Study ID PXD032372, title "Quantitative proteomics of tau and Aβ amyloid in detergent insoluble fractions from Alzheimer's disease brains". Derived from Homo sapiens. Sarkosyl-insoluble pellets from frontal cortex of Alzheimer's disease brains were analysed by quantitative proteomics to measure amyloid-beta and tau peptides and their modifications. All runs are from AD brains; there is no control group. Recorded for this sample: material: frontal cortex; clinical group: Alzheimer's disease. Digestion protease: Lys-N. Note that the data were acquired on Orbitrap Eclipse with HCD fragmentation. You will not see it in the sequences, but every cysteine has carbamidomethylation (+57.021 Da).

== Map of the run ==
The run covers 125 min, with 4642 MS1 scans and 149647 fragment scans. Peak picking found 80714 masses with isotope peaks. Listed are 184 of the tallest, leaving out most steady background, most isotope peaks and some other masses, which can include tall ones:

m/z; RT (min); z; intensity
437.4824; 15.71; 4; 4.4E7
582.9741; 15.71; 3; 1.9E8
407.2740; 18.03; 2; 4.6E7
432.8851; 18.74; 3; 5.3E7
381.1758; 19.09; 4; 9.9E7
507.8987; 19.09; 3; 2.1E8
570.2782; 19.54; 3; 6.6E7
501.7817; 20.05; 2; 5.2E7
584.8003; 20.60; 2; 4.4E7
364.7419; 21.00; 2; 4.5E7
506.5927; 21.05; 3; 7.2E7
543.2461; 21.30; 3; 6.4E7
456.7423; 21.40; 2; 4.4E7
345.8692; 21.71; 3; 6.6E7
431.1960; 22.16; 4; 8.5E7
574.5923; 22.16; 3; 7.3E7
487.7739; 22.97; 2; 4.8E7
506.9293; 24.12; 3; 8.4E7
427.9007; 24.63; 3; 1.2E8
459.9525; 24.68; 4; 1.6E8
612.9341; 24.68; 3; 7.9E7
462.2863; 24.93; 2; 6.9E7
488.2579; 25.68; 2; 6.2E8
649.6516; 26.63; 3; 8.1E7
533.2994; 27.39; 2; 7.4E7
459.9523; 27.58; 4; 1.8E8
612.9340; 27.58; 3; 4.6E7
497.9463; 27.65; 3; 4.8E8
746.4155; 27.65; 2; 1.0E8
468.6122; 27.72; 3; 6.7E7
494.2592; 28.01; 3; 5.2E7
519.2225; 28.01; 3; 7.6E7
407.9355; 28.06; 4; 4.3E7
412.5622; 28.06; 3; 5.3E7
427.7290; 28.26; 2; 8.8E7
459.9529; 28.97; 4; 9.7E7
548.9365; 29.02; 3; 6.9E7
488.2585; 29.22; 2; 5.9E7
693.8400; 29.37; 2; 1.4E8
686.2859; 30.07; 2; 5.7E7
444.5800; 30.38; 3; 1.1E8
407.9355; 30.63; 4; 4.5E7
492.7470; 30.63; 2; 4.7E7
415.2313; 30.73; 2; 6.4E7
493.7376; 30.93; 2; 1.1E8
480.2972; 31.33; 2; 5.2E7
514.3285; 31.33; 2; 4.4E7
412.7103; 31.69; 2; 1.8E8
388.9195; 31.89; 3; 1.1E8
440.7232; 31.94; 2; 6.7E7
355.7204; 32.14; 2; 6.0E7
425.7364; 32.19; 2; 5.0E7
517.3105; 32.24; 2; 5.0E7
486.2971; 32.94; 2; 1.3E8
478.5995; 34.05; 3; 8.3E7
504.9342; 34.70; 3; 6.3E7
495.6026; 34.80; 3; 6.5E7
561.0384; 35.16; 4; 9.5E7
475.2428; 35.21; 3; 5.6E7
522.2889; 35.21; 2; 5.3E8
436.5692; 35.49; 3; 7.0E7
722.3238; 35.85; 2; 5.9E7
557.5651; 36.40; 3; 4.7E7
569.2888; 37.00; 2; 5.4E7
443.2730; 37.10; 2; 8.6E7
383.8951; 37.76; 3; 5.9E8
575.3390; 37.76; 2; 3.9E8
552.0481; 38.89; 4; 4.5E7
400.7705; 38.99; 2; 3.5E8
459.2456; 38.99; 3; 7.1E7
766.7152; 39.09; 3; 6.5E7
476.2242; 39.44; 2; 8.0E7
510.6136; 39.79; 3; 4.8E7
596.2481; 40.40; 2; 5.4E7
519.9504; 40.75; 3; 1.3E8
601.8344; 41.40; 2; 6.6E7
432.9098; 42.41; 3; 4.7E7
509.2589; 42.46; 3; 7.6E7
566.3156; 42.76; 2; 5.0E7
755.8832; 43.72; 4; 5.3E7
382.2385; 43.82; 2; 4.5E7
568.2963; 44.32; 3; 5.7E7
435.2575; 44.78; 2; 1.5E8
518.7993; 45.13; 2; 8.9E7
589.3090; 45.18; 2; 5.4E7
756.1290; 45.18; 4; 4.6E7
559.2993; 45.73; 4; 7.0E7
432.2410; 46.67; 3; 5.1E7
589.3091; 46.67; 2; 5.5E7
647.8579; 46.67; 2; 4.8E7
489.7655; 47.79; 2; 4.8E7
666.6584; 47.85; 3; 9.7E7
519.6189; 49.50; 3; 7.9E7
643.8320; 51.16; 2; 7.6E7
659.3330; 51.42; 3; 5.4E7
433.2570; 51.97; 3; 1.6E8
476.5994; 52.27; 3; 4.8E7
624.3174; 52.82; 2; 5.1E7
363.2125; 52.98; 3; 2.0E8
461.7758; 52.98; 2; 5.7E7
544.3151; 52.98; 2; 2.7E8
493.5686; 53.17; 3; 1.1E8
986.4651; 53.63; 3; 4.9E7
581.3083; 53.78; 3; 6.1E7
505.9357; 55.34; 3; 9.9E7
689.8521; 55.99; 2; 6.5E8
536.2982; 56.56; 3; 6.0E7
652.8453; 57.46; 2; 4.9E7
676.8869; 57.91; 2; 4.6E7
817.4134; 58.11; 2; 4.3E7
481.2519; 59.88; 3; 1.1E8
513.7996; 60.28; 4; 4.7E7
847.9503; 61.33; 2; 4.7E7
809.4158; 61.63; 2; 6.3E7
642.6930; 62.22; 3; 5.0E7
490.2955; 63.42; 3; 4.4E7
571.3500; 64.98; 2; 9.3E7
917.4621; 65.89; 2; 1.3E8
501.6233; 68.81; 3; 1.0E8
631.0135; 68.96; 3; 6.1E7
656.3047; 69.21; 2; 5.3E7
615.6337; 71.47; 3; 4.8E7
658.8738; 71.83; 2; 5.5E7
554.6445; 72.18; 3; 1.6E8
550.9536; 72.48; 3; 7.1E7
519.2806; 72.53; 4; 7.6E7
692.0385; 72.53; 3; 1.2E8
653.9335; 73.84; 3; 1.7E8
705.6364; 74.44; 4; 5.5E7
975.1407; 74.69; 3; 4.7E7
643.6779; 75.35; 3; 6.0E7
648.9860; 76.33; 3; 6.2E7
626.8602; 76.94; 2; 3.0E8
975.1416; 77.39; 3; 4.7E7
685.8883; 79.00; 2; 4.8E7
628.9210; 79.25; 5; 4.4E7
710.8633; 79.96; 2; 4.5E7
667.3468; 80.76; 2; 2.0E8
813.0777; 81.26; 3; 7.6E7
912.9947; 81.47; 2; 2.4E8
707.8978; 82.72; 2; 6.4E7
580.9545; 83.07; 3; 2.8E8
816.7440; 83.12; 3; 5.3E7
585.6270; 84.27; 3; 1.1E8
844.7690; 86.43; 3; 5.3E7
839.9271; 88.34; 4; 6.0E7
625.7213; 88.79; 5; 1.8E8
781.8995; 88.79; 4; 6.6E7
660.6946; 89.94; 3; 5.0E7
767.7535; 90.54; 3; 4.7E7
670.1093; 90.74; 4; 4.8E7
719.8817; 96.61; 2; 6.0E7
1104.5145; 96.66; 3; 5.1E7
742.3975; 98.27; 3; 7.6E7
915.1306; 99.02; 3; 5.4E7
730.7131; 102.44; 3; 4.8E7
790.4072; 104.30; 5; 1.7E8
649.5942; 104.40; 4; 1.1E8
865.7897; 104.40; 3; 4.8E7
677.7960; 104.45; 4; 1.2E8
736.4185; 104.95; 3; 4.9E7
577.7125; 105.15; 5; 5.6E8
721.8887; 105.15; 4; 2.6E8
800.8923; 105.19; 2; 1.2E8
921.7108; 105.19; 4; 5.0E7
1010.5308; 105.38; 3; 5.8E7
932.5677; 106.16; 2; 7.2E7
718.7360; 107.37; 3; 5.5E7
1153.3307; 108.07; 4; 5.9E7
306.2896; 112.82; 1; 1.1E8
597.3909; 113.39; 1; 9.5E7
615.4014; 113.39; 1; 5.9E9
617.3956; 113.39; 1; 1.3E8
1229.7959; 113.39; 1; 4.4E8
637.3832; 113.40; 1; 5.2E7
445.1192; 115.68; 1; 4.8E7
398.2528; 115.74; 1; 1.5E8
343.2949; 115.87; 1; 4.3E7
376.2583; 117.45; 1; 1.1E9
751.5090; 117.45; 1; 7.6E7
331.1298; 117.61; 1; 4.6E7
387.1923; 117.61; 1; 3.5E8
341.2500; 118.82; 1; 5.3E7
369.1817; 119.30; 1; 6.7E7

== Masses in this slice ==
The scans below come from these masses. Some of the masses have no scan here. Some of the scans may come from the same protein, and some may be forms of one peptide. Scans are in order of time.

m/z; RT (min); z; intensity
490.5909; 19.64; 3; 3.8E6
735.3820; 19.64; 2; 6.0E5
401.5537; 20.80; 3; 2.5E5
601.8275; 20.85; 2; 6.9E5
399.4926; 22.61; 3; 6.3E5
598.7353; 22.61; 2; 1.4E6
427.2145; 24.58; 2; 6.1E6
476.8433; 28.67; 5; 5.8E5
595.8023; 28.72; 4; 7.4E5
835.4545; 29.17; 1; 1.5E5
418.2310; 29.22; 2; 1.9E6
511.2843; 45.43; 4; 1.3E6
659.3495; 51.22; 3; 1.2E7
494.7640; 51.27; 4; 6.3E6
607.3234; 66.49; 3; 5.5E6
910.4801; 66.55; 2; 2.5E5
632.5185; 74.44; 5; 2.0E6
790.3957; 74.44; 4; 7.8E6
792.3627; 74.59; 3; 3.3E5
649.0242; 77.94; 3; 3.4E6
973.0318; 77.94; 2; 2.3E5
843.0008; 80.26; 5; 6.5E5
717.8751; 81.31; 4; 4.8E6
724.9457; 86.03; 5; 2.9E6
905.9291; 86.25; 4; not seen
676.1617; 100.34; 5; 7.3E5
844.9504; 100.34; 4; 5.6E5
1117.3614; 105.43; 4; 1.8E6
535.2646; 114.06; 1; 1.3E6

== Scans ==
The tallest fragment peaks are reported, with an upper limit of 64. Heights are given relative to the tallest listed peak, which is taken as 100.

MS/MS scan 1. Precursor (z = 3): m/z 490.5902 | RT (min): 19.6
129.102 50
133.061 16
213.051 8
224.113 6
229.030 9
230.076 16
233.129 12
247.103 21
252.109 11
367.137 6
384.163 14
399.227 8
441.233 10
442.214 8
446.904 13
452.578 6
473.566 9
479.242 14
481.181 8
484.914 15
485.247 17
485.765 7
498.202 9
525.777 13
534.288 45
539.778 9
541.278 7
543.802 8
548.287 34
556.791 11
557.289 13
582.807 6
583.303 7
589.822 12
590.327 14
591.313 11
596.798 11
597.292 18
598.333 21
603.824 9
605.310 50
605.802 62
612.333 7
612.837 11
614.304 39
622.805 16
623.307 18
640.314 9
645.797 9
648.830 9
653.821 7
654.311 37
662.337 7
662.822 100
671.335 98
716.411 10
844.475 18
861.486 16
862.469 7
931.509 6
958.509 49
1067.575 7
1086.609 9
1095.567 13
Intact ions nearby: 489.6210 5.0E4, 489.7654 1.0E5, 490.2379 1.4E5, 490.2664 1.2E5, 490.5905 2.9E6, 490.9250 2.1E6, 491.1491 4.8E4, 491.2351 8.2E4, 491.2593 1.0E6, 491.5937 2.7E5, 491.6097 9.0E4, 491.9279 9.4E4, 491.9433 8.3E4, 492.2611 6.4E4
Assignments: 133.06 y1, 230.08 y2-NH3, 247.10 y2, 367.14 y3-NH3, 384.16 y3, 481.18 y4-NH3, 484.91 parent-NH3^3+, 485.25 parent-NH3^3+ M+1, 498.20 y4, 541.28 y9^2+, 543.80 b9^2+, 603.82 b10-NH3^2+, 612.33 b10^2+, 612.84 b10^2+ M+1, 614.30 y10-NH3^2+, 622.81 y10^2+, 623.31 y10^2+ M+1, 662.34 y11-H2O^2+, 662.82 y11-NH3^2+, 671.34 y11^2+, 716.41 PYLRSV internal, 1086.61 b9
Rank 1: KPYLRSVQNHNN
Match probability: 99%
Protein: Clathrin heavy chain 1 (CLTC, Q00610)

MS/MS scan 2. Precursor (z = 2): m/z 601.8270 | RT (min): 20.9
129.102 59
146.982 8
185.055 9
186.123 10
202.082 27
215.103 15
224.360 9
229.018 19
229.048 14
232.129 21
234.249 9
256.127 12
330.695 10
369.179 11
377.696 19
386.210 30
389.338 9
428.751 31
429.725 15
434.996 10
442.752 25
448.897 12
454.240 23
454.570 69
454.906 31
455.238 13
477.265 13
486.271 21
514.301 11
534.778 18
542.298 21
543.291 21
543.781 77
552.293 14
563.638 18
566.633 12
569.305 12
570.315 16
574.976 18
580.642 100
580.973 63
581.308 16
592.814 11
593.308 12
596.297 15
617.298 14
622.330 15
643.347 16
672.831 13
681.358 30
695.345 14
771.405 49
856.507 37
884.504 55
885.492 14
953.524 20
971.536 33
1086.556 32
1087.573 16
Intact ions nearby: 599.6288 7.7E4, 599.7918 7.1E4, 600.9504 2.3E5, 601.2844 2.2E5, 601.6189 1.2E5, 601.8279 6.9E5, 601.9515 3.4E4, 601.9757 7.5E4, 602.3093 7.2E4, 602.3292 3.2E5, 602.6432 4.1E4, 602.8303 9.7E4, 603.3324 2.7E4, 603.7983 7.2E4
Assignments: 215.10 y2-NH3, 232.13 y2, 377.70 b6-NH3^2+, 386.21 b6^2+, 442.75 b7^2+, 477.27 b8-H2O^2+, 486.27 b8^2+, 514.30 b4, 534.78 b9-NH3^2+, 542.30 y5-H2O, 543.29 b9^2+, 592.81 parent-H2O^2+, 593.31 parent-NH3^2+, 643.35 b5, 771.41 b6, 856.51 a7, 884.50 b7, 953.52 b8-H2O, 971.54 b8
Rank 1: KRTQEQISNV
Match probability: 99%
Protein: Isoform 2 of Nebulette (NEBL, O76041-2)

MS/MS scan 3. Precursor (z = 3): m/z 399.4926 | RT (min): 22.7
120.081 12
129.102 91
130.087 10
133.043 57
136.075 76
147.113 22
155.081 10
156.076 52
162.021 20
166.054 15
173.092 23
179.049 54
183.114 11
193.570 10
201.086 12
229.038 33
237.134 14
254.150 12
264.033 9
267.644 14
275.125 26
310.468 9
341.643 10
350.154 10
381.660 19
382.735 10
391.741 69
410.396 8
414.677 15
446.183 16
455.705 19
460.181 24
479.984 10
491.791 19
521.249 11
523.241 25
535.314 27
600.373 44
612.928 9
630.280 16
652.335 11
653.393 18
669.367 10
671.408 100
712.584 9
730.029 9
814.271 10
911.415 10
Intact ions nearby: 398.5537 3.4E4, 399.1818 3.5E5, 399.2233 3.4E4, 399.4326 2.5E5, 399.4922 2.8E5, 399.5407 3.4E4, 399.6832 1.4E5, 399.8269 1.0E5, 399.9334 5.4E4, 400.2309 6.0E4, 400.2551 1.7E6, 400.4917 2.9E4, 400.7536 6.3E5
Assignments: 120.08 Imm-F, 133.04 Imm-C(cam), 179.05 y1, 460.18 b7^2+, 630.28 b5
Rank 1: KGCFHCEVC
Match probability: 90%
Protein: Isoform 2 of Nebulette (NEBL, O76041-2)

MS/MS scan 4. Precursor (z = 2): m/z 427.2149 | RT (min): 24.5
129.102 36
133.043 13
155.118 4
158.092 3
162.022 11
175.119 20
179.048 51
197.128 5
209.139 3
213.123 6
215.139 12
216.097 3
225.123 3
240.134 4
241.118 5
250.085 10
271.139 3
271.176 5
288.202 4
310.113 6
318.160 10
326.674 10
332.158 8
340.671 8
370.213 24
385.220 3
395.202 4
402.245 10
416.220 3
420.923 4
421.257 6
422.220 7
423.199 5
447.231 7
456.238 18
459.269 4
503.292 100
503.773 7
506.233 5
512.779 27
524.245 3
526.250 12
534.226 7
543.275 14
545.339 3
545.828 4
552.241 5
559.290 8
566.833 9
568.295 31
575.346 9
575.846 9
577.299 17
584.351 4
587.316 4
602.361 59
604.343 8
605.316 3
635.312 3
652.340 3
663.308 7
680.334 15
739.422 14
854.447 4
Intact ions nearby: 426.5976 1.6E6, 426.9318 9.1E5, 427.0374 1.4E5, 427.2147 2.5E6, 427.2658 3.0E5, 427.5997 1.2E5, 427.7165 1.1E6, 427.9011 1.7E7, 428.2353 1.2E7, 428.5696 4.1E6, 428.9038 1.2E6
Assignments: 133.04 Imm-C(cam), 179.05 y1, 250.09 y2, 587.32 b5-NH3, 604.34 b5
Rank 1: KYIQAAC
Match probability: 65%
Runners-up: something else, probability 35%
Protein: Clathrin heavy chain 1 (CLTC, Q00610) (or a close relative), if the peptide is right
Probably mixed in: KELGDHVTNLR (3+), giving 175.12 y1, 288.20 y2, 402.25 y3, 503.29 y4, 543.28 b5, 602.36 y5, 680.33 b6, 739.42 y6, 854.45 y7

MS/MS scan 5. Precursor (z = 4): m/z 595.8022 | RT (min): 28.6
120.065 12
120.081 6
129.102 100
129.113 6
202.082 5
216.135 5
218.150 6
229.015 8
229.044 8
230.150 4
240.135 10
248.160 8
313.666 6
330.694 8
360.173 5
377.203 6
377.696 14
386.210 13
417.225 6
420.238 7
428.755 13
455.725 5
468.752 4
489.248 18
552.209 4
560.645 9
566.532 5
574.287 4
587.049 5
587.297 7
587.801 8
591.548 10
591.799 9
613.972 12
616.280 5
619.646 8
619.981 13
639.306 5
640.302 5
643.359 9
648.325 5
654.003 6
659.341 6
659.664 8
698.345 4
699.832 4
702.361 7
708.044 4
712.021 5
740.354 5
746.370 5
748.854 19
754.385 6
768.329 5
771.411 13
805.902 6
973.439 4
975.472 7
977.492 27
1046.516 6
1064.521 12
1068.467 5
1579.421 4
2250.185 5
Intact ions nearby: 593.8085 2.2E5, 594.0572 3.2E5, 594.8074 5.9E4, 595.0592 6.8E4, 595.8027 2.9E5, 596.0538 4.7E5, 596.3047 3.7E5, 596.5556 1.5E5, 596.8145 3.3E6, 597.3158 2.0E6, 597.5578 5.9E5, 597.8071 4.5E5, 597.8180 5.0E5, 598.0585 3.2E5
Against scan 2, the neutral mass is about 1177.54 Da heavier. The peaks in common include scan 2's b5, b6 and b6^2+.
Assignments: 120.07 y1, 120.08 Imm-F, 129.11 Imm-R, 230.15 y2-H2O, 248.16 y2, 313.67 b5-NH3^2+, 360.17 y3-NH3, 377.20 y3, 377.70 b6-NH3^2+, 386.21 b6^2+, 591.55 parent-NH3^4+, 591.80 parent-NH3^4+ M+1, 619.65 b15^3+, 619.98 b15^3+ M+1, 639.31 y5, 643.36 b5, 648.33 y10^2+, 748.85 y12^2+, 754.39 b18^3+, 771.41 b6, 1068.47 y8
Rank 1: KRTQEQISNVKYHEDFEKT
Match probability: 99%
Protein: Isoform 2 of Nebulette (NEBL, O76041-2)

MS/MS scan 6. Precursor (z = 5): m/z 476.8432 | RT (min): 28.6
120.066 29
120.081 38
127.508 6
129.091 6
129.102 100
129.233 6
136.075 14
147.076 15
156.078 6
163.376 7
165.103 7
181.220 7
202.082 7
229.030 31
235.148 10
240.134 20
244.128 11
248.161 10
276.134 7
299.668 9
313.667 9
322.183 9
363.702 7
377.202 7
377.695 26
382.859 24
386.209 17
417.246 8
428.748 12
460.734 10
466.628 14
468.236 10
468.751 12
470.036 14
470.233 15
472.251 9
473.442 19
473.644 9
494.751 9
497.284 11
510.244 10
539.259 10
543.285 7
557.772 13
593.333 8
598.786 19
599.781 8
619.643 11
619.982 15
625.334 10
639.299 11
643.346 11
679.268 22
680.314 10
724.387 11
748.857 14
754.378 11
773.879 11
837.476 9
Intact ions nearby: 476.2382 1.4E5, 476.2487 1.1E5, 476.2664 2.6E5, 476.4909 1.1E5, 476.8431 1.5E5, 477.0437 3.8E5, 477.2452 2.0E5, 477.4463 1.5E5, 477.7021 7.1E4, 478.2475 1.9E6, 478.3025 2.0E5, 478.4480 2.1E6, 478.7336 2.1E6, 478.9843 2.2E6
Same neutral mass as scan 5, at another charge and at about the same time. Shared peaks include scan 5's b6^2+, b15^3+, b18^3+, y1, y2, y3, y5 and y12^2+.
Assignments: 120.07 y1, 120.08 Imm-F, 136.08 Imm-Y, 248.16 y2, 313.67 b5-NH3^2+, 322.18 b5^2+, 377.20 y3, 377.70 b6-NH3^2+, 386.21 b6^2+, 473.44 parent-NH3^5+, 473.64 parent-NH3^5+ M+1, 497.28 b4-NH3, 543.29 b9^2+, 598.79 y9^2+, 619.64 b15^3+, 619.98 b15^3+ M+1, 625.33 b5-H2O, 639.30 y5, 643.35 b5, 748.86 y12^2+, 754.38 b18^3+
Rank 1: KRTQEQISNVKYHEDFEKT
Match probability: 99%
Protein: Isoform 2 of Nebulette (NEBL, O76041-2)

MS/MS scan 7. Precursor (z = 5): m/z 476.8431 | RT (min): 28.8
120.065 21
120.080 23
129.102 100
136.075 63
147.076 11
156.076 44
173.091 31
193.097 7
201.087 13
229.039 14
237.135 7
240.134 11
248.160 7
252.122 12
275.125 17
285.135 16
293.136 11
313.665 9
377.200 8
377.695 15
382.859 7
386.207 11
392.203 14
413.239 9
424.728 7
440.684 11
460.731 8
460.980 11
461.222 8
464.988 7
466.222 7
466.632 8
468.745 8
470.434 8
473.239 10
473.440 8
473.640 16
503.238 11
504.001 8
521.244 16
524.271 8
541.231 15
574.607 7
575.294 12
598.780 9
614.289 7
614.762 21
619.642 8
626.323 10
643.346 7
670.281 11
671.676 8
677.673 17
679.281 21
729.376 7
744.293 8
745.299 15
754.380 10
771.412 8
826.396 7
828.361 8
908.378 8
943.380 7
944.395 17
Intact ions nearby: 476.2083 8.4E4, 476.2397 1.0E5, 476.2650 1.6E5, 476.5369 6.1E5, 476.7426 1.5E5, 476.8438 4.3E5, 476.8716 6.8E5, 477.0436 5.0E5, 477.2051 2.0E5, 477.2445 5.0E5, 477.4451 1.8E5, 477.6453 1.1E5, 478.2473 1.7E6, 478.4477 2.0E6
Same precursor as scan 6 and at about the same time. The peaks in common include that scan's b5, b6^2+, b15^3+, b18^3+, y1, y2, y3 and y9^2+.
Assignments: 120.07 y1, 120.08 Imm-F, 136.08 Imm-Y, 248.16 y2, 313.67 b5-NH3^2+, 377.20 y3, 377.70 b6-NH3^2+, 386.21 b6^2+, 473.24 parent-H2O^5+, 473.44 parent-NH3^5+, 473.64 parent-NH3^5+ M+1, 524.27 y4, 598.78 y9^2+, 619.64 b15^3+, 626.32 b5-NH3, 643.35 b5, 754.38 b18^3+, 771.41 b6
Rank 1: KRTQEQISNVKYHEDFEKT
Match probability: 90%
Protein: Isoform 2 of Nebulette (NEBL, O76041-2)

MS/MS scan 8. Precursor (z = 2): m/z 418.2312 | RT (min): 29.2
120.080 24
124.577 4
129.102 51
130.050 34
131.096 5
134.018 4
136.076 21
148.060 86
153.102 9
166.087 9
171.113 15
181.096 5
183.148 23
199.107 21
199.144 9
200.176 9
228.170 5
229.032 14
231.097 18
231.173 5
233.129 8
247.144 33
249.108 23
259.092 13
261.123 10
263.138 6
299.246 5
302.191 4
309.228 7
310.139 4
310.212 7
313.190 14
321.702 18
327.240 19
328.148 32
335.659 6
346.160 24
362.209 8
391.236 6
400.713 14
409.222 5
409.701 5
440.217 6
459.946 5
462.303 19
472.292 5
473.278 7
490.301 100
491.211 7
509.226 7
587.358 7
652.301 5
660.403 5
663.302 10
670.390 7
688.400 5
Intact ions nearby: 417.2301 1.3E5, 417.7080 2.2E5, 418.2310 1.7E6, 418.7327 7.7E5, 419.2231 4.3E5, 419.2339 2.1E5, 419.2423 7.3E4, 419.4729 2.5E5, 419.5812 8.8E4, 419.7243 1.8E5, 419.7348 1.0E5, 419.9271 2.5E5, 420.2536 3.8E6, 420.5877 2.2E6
Assignments: 130.05 y1-H2O, 136.08 Imm-Y, 148.06 y1, 171.11 PT-CO internal, 181.10 PT-H2O internal, 199.11 PT internal, 199.14 VV internal, 200.18 a2, 228.17 b2, 231.10 y2-H2O, 233.13 YP-CO internal, 249.11 y2, 261.12 YP internal, 263.14 VY internal, 299.25 a3, 309.23 b3-H2O, 310.21 b3-NH3, 327.24 b3, 328.15 y3-H2O, 346.16 y3, 362.21 VVY internal, 409.22 parent-H2O^2+, 462.30 a4, 472.29 b4-H2O, 473.28 b4-NH3, 490.30 b4, 491.21 y4-H2O, 509.23 y4, 587.36 b5, 660.40 a6, 670.39 b6-H2O, 688.40 b6
Rank 1: KVVYPTE
Match probability: 99%
Protein: Isoform 2 of Nebulette (NEBL, O76041-2)

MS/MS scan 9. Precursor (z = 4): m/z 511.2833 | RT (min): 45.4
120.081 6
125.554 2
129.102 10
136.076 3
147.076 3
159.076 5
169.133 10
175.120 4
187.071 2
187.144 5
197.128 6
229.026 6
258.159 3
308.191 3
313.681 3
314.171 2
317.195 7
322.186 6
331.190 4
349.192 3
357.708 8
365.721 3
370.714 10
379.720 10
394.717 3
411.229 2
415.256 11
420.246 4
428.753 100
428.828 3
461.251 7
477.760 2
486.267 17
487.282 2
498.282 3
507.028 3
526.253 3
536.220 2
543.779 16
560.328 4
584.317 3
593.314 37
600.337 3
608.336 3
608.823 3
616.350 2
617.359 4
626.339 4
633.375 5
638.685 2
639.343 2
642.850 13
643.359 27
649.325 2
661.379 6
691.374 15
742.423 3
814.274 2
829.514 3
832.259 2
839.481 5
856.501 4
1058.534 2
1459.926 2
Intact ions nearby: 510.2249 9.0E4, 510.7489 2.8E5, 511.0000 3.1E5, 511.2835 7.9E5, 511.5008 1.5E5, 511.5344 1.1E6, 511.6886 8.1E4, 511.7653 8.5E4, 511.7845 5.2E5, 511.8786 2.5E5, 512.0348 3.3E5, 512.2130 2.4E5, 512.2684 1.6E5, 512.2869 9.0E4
Assignments: 120.08 Imm-F, 169.13 PV-CO internal, 175.12 y1, 197.13 PV internal, 314.17 VVD internal, 322.19 b6-H2O^2+, 331.19 b6^2+, 370.71 b7-H2O^2+, 379.72 b7^2+, 420.25 b8-H2O^2+, 428.75 y7^2+, 461.25 y12^3+, 477.76 y8-NH3^2+, 486.27 y8^2+, 507.03 parent-NH3^4+, 526.25 PVVDD internal, 543.78 y9^2+, 560.33 b5, 584.32 y10-H2O^2+, 593.31 y10^2+, 638.69 y17^3+, 642.85 y11^2+, 643.36 b6-H2O, 661.38 b6, 691.37 y12^2+, 742.42 y6-NH3, 839.48 b8-H2O, 856.50 y7
Rank 1: KGR(me)GFTPVVDDPVTERVR
Match probability: 80%
Runners-up: something else, probability 20%
Protein: Isoform 2 of Nebulette (NEBL, O76041-2) (or a close relative), if the peptide is right

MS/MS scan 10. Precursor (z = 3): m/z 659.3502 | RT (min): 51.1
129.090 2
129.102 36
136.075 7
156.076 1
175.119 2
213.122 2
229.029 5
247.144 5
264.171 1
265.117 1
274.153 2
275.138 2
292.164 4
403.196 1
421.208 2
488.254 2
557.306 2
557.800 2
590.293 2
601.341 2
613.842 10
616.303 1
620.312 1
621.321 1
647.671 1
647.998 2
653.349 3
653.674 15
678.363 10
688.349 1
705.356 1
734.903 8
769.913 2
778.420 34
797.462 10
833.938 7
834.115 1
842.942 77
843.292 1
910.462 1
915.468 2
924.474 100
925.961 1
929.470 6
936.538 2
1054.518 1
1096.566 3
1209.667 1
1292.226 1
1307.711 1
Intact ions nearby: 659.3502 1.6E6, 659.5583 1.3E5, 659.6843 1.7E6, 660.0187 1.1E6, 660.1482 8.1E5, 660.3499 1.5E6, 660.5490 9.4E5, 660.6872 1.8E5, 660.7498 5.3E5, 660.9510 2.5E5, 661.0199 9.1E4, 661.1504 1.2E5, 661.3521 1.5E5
Assignments: 136.08 Imm-Y, 175.12 y1, 264.17 a2, 274.15 b2-H2O, 275.14 b2-NH3, 292.16 b2, 403.20 b3-H2O, 421.21 b3, 488.25 y4, 557.31 y9^2+, 590.29 b9^2+, 601.34 y5, 613.84 y10^2+, 621.32 b5, 653.35 parent-H2O^3+, 653.67 parent-NH3^3+, 678.36 y11^2+, 688.35 b11^2+, 734.90 y12^2+, 769.91 y13-NH3^2+, 778.42 y13^2+, 797.46 y7, 833.94 y14-H2O^2+, 842.94 y14^2+, 915.47 y15-H2O^2+, 924.47 y15^2+, 936.54 y8-NH3, 1096.57 y9-NH3
Rank 1: KYESLELCRPVLQQGR
Match probability: 99%
Protein: Clathrin heavy chain 1 (CLTC, Q00610)

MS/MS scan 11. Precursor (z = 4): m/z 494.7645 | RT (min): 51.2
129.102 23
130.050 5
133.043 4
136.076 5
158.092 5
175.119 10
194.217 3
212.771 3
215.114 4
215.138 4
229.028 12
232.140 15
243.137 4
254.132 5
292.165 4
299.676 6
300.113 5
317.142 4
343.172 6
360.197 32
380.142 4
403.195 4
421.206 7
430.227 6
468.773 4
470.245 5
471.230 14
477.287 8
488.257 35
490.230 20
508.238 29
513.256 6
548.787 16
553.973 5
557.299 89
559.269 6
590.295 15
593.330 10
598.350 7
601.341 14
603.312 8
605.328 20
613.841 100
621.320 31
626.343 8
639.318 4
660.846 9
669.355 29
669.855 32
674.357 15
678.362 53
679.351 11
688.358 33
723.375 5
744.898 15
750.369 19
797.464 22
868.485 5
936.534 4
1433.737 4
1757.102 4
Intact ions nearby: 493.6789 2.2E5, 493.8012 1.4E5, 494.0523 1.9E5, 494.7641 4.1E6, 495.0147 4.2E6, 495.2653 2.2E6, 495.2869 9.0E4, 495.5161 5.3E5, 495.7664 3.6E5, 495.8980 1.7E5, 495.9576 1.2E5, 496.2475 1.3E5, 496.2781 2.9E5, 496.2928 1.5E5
The same neutral mass as scan 10, at another charge and at about the same time. The peaks in common include scan 10's b11^2+, y1, y4, y5, y7, y9^2+, y10^2+ and y11^2+.
Assignments: 133.04 Imm-C(cam), 136.08 Imm-Y, 158.09 y1-NH3, 175.12 y1, 215.11 y2-NH3, 232.14 y2, 292.17 b2, 343.17 y3-NH3, 360.20 y3, 380.14 YES internal, 403.20 b3-H2O, 421.21 b3, 468.77 y8-NH3^2+, 470.25 y4-H2O, 471.23 y4-NH3, 477.29 y8^2+, 488.26 y4, 490.23 b4-H2O, 508.24 b4, 513.26 CRPV internal, 548.79 y9-NH3^2+, 557.30 y9^2+, 559.27 ELCR internal, 590.30 b9^2+, 593.33 a5, 601.34 y5, 603.31 b5-H2O, 605.33 y10-NH3^2+, 613.84 y10^2+, 621.32 b5, 669.36 y11-H2O^2+, 669.86 y11-NH3^2+, 678.36 y11^2+, 679.35 b11-H2O^2+, 688.36 b11^2+, 744.90 b12^2+, 750.37 b6, 797.46 y7, 936.53 y8-NH3
Rank 1: KYESLELCRPVLQQGR
Match probability: 99%
Protein: Clathrin heavy chain 1 (CLTC, Q00610)

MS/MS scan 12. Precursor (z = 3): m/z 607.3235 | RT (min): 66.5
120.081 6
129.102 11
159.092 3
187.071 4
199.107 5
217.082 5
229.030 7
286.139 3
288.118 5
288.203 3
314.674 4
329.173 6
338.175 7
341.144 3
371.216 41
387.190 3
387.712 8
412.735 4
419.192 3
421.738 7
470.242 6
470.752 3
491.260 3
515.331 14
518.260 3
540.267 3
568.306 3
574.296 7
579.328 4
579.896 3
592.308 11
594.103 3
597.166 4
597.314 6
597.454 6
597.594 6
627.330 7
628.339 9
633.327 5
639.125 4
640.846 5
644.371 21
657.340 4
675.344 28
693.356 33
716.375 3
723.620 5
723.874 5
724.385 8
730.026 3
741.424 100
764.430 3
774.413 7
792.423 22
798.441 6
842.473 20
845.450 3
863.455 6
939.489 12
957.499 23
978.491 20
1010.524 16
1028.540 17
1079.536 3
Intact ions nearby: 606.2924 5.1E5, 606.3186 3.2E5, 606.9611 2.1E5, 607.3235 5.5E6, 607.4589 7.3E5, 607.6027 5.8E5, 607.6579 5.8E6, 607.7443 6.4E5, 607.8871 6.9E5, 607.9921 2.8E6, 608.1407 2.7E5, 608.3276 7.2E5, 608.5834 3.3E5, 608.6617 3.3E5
Assignments: 120.08 b2-H2O^2+, 187.07 AD internal, 199.11 TP internal, 217.08 DT internal, 286.14 VAD internal, 288.12 ADT internal, 288.20 y2, 338.18 b6-H2O^2+, 341.14 PEN internal, 371.22 y6^2+, 387.71 b7-H2O^2+, 412.74 y7-H2O^2+, 421.74 y7^2+, 491.26 b4, 515.33 y4, 540.27 b10^2+, 574.30 b5-H2O, 592.31 b5, 644.37 y5, 675.34 b6-H2O, 693.36 b6, 741.42 y6, 764.43 a7, 774.41 b7-H2O, 792.42 b7, 842.47 y7, 845.45 b8-H2O, 863.46 b8, 939.49 y8-H2O, 957.50 y8, 978.49 b9, 1010.52 y9-H2O, 1028.54 y9, 1079.54 b10
Rank 1: KQSFTTVADTPENLRL
Match probability: 99%
Protein: Isoform 2 of Nebulette (NEBL, O76041-2)

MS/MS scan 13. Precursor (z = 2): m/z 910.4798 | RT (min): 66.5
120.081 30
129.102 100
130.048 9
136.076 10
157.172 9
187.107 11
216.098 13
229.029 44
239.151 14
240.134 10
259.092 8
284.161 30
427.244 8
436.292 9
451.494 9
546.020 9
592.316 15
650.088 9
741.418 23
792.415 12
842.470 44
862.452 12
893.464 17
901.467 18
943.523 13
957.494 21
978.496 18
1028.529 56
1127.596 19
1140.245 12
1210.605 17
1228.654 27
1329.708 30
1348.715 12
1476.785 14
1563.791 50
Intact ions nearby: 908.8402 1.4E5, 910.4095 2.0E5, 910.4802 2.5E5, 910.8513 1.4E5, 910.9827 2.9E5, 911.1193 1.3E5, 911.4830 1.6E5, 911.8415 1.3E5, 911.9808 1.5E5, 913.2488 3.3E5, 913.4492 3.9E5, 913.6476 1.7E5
The same neutral mass as scan 12, at another charge and at about the same time. The peaks in common include that scan's b5, b7, b9, y6, y7, y8 and y9.
Assignments: 120.08 Imm-F, 216.10 QS internal, 239.15 b2-H2O, 240.13 b2-NH3, 592.32 b5, 741.42 y6, 792.42 b7, 842.47 y7, 901.47 parent-H2O^2+, 957.49 y8, 978.50 b9, 1028.53 y9, 1127.60 y10, 1228.65 y11, 1329.71 y12, 1476.79 y13, 1563.79 y14
Rank 1: KQSFTTVADTPENLRL
Match probability: 99%
Protein: Isoform 2 of Nebulette (NEBL, O76041-2)

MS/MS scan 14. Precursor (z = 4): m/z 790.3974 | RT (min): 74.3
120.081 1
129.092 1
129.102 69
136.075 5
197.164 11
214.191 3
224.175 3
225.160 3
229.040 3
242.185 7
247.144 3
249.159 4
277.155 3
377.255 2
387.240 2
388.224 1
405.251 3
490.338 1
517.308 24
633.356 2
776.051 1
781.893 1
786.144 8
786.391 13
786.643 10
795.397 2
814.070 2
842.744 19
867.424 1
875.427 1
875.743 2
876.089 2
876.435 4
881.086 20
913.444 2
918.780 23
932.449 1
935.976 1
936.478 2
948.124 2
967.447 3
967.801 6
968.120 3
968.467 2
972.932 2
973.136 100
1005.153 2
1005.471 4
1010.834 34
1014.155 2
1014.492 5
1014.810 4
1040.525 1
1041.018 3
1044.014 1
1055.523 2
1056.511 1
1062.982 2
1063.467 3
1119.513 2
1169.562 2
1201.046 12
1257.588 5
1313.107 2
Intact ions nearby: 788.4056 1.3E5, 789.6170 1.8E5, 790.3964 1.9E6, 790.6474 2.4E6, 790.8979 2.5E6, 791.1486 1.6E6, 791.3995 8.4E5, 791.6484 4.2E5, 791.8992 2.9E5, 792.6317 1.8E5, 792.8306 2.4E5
Assignments: 120.08 Imm-F, 136.08 Imm-Y, 214.19 a2, 224.18 b2-H2O, 225.16 b2-NH3, 242.19 b2, 249.16 IY-CO internal, 277.16 IY internal, 377.26 a3, 387.24 b3-H2O, 388.22 b3-NH3, 405.25 b3, 517.31 y5, 633.36 b5, 786.14 parent-NH3^4+, 786.39 parent-NH3^4+ M+1, 786.64 parent-NH3^4+ M+2, 795.40 y7, 842.74 y21^3+, 881.09 y22^3+, 918.78 y23^3+, 935.98 y15^2+, 936.48 y15^2+ M+1, 973.14 y24^3+, 1010.83 y25^3+, 1040.53 y17-NH3^2+, 1041.02 y17-NH3^2+ M+1, 1044.01 b17-NH3^2+, 1055.52 y9, 1169.56 y10, 1313.11 b21-NH3^2+
Rank 1: KIYIDSNNNPERFLRENPYYDSRVVG
Match probability: 90%
Protein: Clathrin heavy chain 1 (CLTC, Q00610)

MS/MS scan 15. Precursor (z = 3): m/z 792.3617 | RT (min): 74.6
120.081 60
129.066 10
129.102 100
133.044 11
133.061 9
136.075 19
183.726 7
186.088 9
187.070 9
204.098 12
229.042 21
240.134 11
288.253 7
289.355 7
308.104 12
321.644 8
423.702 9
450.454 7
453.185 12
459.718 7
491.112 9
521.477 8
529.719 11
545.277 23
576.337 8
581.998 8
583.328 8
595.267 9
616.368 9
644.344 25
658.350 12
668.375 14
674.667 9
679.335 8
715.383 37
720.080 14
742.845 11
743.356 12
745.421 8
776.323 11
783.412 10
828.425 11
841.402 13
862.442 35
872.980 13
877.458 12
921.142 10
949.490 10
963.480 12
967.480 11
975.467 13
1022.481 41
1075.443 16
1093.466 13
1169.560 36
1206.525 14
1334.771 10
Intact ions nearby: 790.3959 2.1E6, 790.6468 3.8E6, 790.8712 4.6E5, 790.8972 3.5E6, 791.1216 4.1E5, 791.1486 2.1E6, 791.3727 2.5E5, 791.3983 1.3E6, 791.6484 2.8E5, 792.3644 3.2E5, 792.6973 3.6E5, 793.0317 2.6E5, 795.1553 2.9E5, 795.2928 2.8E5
Assignments: 120.08 Imm-F, 133.04 Imm-C(cam), 133.06 y2, 186.09 y3-H2O, 204.10 y3, 453.19 b8^2+, 545.28 y6, 644.34 y7, 715.38 y8, 776.32 b7, 862.44 y9, 1022.48 y10, 1075.44 b10-H2O, 1169.56 y11, 1206.53 b11
Rank 1: KM(ox)EGNAEESTLFCFAVRGQAGG
Match probability: 99%
Protein: Clathrin heavy chain 1 (CLTC, Q00610)

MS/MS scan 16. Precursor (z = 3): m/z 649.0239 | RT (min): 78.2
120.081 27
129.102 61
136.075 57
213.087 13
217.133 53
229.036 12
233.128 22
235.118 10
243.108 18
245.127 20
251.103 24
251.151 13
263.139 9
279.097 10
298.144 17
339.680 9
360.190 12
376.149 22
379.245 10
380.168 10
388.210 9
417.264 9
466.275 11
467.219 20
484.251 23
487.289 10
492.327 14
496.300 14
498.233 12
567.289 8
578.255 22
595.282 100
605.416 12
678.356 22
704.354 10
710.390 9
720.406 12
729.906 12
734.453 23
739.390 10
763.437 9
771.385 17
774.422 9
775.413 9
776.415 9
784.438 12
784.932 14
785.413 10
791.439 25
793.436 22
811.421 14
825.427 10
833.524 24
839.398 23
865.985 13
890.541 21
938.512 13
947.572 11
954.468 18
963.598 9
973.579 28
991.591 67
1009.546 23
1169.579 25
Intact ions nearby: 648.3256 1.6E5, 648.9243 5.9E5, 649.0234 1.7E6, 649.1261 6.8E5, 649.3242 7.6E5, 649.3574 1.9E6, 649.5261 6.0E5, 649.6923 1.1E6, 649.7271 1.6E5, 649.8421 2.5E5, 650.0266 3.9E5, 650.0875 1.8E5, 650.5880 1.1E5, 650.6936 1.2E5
Assignments: 120.08 Imm-F, 245.13 y2-H2O, 263.14 y2, 360.19 y3, 379.25 b3, 417.26 b7^2+, 487.29 b9-H2O^2+, 492.33 b4, 496.30 b9^2+, 498.23 PTGNQ internal, 595.28 PPTGNQ internal, 605.42 b5, 720.41 b14-H2O^2+, 734.45 b6, 784.44 b15-H2O^2+, 784.93 b15-NH3^2+, 793.44 b15^2+, 833.52 b7, 839.40 y8-H2O, 890.54 b8, 954.47 y9, 963.60 a9, 973.58 b9-H2O, 991.59 b9
Rank 1: KLHIIEVGTPPTGNQPFP
Match probability: 99%
Protein: Clathrin heavy chain 1 (CLTC, Q00610)
Probably mixed in: KHSLPDLPYDYGALEPHINAQIM(ox)QLHHS (5+), giving 243.11 y2, 380.17 y3, 466.28 b4, 678.36 b6, 791.44 b7

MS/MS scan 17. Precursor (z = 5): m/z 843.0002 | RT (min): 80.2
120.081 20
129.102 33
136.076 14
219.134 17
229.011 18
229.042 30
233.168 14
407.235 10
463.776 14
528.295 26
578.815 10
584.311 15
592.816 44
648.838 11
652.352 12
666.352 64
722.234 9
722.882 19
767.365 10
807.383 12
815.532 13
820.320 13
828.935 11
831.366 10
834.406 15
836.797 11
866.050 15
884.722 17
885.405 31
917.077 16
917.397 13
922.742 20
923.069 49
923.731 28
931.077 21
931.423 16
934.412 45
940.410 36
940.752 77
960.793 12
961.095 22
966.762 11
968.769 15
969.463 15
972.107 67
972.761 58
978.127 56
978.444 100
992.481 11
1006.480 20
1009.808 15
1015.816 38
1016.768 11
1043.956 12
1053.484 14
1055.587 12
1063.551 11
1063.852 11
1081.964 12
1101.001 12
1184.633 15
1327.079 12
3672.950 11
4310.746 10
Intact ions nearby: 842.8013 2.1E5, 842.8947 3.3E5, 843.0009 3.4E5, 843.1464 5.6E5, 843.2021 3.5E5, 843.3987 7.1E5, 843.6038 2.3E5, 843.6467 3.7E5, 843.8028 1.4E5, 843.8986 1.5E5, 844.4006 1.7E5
Assignments: 120.08 Imm-F, 136.08 Imm-Y, 407.24 b7^2+, 463.78 b8^2+, 528.30 b9^2+, 584.31 b10-NH3^2+, 592.82 b10^2+, 666.35 b11^2+, 722.88 b12^2+, 884.72 y23^3+, 922.74 y24^3+, 923.07 y24^3+ M+1, 1055.59 b9, 1184.63 b10
Rank 1: KTNRLAELEEFINGPNNAHIQQVGDRCYDEKMYDAA selected as M+1
Match probability: 30%
Runners-up: KTNRLAELEEFINGPN(deam)NAHIQQVGDRCYDEKMYDAA, probability 10%; KTNRLAELEEFINGPNN(deam)AHIQQVGDRCYDEKMYDAA, probability 10%; something else, probability 50%
A deamidated peptide is hard to tell from a heavier isotope of the unmodified one.
Protein: Clathrin heavy chain 1 (CLTC, Q00610), if the peptide is right

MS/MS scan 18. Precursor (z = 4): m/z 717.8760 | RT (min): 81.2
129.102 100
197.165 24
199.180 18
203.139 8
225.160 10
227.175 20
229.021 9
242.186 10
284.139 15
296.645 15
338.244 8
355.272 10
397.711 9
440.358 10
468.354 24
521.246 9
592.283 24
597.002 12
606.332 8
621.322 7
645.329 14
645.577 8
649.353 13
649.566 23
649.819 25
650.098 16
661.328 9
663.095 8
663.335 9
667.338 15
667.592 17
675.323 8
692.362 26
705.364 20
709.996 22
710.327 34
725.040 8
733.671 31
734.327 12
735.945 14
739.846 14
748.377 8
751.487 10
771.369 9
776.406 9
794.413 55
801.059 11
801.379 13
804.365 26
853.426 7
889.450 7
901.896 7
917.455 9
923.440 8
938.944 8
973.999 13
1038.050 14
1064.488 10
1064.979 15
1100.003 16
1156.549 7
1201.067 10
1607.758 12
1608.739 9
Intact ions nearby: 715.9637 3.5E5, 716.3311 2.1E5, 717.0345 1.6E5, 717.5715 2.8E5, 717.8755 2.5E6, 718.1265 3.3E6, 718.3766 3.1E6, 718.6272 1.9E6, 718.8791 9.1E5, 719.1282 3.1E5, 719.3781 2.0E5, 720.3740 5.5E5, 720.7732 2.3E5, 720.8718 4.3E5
Assignments: 203.14 y2, 225.16 b2-NH3, 242.19 b2, 338.24 b3-NH3, 355.27 b3, 397.71 y8^2+, 440.36 a4, 468.35 b4, 521.25 PATHN internal, 592.28 PATHNA internal, 606.33 b15^3+, 649.35 b16^3+, 692.36 b17^3+, 735.95 b12^2+, 751.49 b6, 776.41 y8-H2O, 794.41 y8, 801.06 y21^3+, 889.45 b23^3+, 1038.05 b17^2+, 1201.07 y21^2+
Rank 1: KLLLPWLEARIHEGCEEPATHNALA
Match probability: 90%
Protein: Clathrin heavy chain 1 (CLTC, Q00610)

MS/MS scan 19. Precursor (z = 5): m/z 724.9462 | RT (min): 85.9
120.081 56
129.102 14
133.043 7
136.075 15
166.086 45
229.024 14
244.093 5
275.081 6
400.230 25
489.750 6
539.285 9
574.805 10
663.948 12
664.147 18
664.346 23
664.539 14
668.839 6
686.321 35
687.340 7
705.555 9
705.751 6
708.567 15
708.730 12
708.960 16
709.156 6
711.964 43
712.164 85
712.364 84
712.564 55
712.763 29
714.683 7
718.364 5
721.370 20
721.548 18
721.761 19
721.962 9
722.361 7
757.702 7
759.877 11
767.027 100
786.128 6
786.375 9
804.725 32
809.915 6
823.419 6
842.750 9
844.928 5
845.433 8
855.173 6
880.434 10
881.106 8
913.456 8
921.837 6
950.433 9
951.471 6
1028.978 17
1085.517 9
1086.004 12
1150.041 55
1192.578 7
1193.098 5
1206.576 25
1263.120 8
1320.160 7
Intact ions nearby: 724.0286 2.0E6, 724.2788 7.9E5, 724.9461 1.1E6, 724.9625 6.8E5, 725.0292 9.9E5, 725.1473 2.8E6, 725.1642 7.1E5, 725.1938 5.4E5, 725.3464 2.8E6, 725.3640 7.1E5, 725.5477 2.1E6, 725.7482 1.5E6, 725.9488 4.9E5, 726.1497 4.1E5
Assignments: 120.08 Imm-F, 133.04 Imm-C(cam), 136.08 Imm-Y, 166.09 y1, 244.09 NE internal, 275.08 CN internal, 400.23 b3, 489.75 b8^2+, 539.29 b9^2+, 574.81 b10^2+, 686.32 b17^3+, 721.55 parent-NH3^5+, 767.03 b19^3+, 804.73 b20^3+, 880.43 b22^3+, 913.46 b23^3+, 1028.98 b17^2+, 1085.52 b18^2+, 1150.04 b19^2+, 1206.58 b20^2+, 1263.12 b21^2+, 1320.16 b22^2+
Rank 1: KRDPHLACVAYERGQCDLELINVCNENSLF
Match probability: 90%
Protein: Clathrin heavy chain 1 (CLTC, Q00610)

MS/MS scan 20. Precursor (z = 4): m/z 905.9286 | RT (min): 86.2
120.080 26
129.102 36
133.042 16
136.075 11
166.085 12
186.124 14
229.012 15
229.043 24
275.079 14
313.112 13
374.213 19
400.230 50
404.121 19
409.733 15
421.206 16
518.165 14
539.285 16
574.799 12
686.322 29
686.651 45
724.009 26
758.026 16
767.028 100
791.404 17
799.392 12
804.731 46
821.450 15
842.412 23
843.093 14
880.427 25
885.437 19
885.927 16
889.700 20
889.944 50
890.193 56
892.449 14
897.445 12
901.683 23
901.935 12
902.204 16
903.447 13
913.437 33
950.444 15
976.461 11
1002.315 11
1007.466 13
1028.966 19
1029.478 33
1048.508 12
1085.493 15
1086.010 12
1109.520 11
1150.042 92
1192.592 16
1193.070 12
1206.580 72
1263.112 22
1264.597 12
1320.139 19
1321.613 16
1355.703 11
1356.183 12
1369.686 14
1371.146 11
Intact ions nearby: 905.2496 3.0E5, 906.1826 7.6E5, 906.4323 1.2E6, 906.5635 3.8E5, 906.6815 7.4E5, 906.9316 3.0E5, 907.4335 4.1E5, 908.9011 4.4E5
Same neutral mass as scan 19, in a different charge state and at about the same time. Shared peaks include scan 19's b19^3+, b20^2+, b20^3+, b21^2+, b22^2+, b22^3+, b23^3+ and y1.
Assignments: 120.08 Imm-F, 133.04 Imm-C(cam), 136.08 Imm-Y, 166.09 y1, 275.08 CN internal, 374.21 b6^2+, 400.23 b3, 404.12 QCD internal, 409.73 b7^2+, 518.17 CNEN internal, 539.29 b9^2+, 574.80 b10^2+, 686.32 b17^3+, 686.65 b17^3+ M+1, 724.01 b18^3+, 767.03 b19^3+, 804.73 b20^3+, 842.41 b21^3+, 880.43 b22^3+, 901.68 parent-NH3^4+, 901.94 parent-NH3^4+ M+1, 913.44 b23^3+, 1028.97 b17^2+, 1085.49 b18^2+, 1150.04 b19^2+, 1206.58 b20^2+, 1263.11 b21^2+, 1320.14 b22^2+, 1369.69 b23^2+
Rank 1: KRDPHLACVAYERGQCDLELINVCNENSLF
Match probability: 90%
Protein: Clathrin heavy chain 1 (CLTC, Q00610)

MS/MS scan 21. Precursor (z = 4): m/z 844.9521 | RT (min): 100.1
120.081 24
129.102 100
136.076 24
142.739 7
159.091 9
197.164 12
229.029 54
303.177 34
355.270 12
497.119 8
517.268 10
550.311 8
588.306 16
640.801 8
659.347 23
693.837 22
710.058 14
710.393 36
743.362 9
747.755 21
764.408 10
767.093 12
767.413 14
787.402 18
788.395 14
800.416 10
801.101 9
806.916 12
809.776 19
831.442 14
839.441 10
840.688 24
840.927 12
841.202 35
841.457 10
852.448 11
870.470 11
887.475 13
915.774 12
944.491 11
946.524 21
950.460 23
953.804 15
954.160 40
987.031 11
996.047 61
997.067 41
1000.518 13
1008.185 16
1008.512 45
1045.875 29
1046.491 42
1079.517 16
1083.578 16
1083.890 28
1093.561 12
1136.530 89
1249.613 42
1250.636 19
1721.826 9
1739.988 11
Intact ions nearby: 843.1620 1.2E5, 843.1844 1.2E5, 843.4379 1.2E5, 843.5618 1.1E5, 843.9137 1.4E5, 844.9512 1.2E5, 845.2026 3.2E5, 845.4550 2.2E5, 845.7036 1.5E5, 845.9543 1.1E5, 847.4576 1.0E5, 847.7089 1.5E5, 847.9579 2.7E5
Assignments: 120.08 Imm-F, 136.08 Imm-Y, 303.18 y3, 355.27 b3, 517.27 y5, 588.31 y6, 659.35 y7, 693.84 y13^2+, 710.06 b19^3+, 710.39 b19^3+ M+1, 743.36 y14^2+, 747.76 b20^3+, 787.40 y8, 809.78 b22^3+, 839.44 b15^2+, 840.69 parent-NH3^4+, 946.52 b17^2+, 950.46 y9, 953.80 y27^3+, 954.16 b26^3+, 996.05 b18^2+, 1008.19 y28^3+, 1008.51 y28^3+ M+1, 1045.88 y29^3+, 1079.52 y10, 1083.58 y30^3+, 1136.53 y11, 1249.61 y12, 1250.64 b11
Rank 1: KLLYNNVSNFGRLASTLVHLGEYQAAVDGAR
Match probability: 99%
Protein: Clathrin heavy chain 1 (CLTC, Q00610)

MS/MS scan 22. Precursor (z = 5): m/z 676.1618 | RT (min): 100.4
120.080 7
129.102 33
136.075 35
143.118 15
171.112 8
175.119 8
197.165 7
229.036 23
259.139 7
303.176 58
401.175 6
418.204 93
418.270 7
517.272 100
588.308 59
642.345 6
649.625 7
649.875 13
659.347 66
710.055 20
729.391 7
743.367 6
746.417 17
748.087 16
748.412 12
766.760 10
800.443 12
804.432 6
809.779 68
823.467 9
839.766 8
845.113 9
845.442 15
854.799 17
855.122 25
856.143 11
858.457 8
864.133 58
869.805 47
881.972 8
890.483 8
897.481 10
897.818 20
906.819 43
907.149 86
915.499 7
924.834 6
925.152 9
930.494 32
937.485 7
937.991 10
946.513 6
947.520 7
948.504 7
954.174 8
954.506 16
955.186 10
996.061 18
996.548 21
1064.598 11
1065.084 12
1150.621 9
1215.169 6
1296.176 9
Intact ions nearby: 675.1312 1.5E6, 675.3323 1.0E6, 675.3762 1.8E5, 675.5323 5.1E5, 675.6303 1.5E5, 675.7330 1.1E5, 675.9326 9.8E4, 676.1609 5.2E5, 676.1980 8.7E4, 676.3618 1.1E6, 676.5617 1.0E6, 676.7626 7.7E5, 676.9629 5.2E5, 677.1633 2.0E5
The same neutral mass as scan 21, at another charge and at about the same time. The peaks in common include that scan's b19^3+, b22^3+, b26^3+, y3, y5, y6, y7 and y14^2+.
Assignments: 120.08 Imm-F, 136.08 Imm-Y, 143.12 LG-CO internal, 171.11 LG internal, 175.12 y1, 259.14 y5^2+, 303.18 y3, 401.18 y4-NH3, 418.20 y4, 517.27 y5, 588.31 y6, 659.35 y7, 710.06 b19^3+, 729.39 b6-NH3, 743.37 y14^2+, 746.42 b6, 766.76 b21^3+, 809.78 b22^3+, 864.13 b23^3+, 906.82 b24^3+, 907.15 b24^3+ M+1, 915.50 b8-NH3, 930.49 b25^3+, 946.51 b17^2+, 954.17 b26^3+, 954.51 b26^3+ M+1, 996.06 b18^2+, 1064.60 b19^2+
Rank 1: KLLYNNVSNFGRLASTLVHLGEYQAAVDGAR
Match probability: 90%
Protein: Clathrin heavy chain 1 (CLTC, Q00610)

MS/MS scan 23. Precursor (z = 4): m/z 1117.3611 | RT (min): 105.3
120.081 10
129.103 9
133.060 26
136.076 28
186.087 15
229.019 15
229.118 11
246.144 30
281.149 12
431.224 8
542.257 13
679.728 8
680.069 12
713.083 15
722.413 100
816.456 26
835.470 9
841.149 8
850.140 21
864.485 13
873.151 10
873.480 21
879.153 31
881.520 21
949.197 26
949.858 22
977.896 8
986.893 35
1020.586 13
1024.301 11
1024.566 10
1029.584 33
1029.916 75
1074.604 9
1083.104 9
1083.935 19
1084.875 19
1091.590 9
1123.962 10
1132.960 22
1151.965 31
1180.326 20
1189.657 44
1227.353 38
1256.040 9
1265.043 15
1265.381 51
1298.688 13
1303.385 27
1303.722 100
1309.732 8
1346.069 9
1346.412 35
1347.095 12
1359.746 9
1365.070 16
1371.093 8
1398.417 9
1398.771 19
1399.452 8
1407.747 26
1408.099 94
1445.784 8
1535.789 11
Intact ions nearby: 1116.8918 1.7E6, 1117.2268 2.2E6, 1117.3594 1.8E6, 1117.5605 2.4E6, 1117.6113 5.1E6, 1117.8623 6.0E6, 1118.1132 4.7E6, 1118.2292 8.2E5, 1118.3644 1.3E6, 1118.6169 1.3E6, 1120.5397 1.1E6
Assignments: 120.08 Imm-F, 133.06 y1, 136.08 Imm-Y, 186.09 GQ internal, 229.12 y2-NH3, 246.14 y2, 431.22 y4, 542.26 y5-NH3, 679.73 b18^3+, 722.41 b19^3+, 816.46 b22^3+, 850.14 b23^3+, 864.49 b8-NH3, 879.15 b24^3+, 881.52 b8, 949.20 b26^3+, 986.89 b27^3+, 1029.58 b28^3+, 1029.92 b28^3+ M+1, 1074.60 b19-NH3^2+, 1083.10 b19^2+, 1083.94 b29^3+, 1132.96 b30^3+, 1151.97 b31^3+, 1189.66 b32^3+, 1227.35 b33^3+, 1265.04 b34^3+, 1265.38 b34^3+ M+1, 1303.39 b35^3+, 1303.72 b35^3+ M+1, 1346.07 b36^3+, 1346.41 b36^3+ M+1, 1365.07 b37^3+
Rank 1: KGILRTPDTIRRFQSVPAQPGQTSPLLQYFGILLDQGQLN
Match probability: 99%
Protein: Clathrin heavy chain 1 (CLTC, Q00610)

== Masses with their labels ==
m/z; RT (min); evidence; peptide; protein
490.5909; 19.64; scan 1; KPYLRSVQNHNN; CLTC
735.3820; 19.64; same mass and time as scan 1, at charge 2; KPYLRSVQNHNN; CLTC
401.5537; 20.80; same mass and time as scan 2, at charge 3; KRTQEQISNV; NEBL
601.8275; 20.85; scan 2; KRTQEQISNV; NEBL
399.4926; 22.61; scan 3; KGCFHCEVC; NEBL
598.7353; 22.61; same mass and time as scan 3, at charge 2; KGCFHCEVC; NEBL
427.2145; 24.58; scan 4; KYIQAAC (uncertain); CLTC (or a close relative), if the peptide is right
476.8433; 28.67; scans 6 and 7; KRTQEQISNVKYHEDFEKT; NEBL
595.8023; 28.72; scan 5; KRTQEQISNVKYHEDFEKT; NEBL
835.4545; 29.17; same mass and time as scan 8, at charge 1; KVVYPTE; NEBL
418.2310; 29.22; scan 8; KVVYPTE; NEBL
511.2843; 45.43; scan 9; KGR(me)GFTPVVDDPVTERVR (uncertain); NEBL (or a close relative), if the peptide is right
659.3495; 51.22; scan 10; KYESLELCRPVLQQGR; CLTC
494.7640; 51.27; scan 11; KYESLELCRPVLQQGR; CLTC
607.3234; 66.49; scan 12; KQSFTTVADTPENLRL; NEBL
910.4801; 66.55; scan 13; KQSFTTVADTPENLRL; NEBL
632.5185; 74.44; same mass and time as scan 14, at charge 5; KIYIDSNNNPERFLRENPYYDSRVVG; CLTC
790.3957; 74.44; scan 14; KIYIDSNNNPERFLRENPYYDSRVVG; CLTC
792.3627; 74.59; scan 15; KM(ox)EGNAEESTLFCFAVRGQAGG; CLTC
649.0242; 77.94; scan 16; KLHIIEVGTPPTGNQPFP; CLTC
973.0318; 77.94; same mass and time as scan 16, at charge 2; KLHIIEVGTPPTGNQPFP; CLTC
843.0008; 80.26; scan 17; KTNRLAELEEFINGPNNAHIQQVGDRCYDEKMYDAA selected as M+1 (only a guess); CLTC, if the peptide is right
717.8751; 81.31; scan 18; KLLLPWLEARIHEGCEEPATHNALA; CLTC
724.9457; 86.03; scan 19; KRDPHLACVAYERGQCDLELINVCNENSLF; CLTC
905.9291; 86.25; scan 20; KRDPHLACVAYERGQCDLELINVCNENSLF; CLTC
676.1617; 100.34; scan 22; KLLYNNVSNFGRLASTLVHLGEYQAAVDGAR; CLTC
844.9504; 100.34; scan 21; KLLYNNVSNFGRLASTLVHLGEYQAAVDGAR; CLTC
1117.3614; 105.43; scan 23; KGILRTPDTIRRFQSVPAQPGQTSPLLQYFGILLDQGQLN; CLTC
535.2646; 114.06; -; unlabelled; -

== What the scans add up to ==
- Scans 1, 10, 11, 14, 15, 16, 18, 19, 20, 21, 22 and 23: 9 peptides of Clathrin heavy chain 1 (CLTC, Q00610). These scans cover residues 205-244, 389-444, 856-906, 911-940, 1215-1245 and 1449-1460 of its 1675 residues. Scans 4 and 17 may belong here too.
- Scans 2, 3, 5, 6, 7, 8, 12 and 13: 5 peptides of Isoform 2 of Nebulette (NEBL, O76041-2). These scans cover residues 10-16, 27-35, 59-74 and 111-129 of its 270 residues. Scan 9 may belong here too.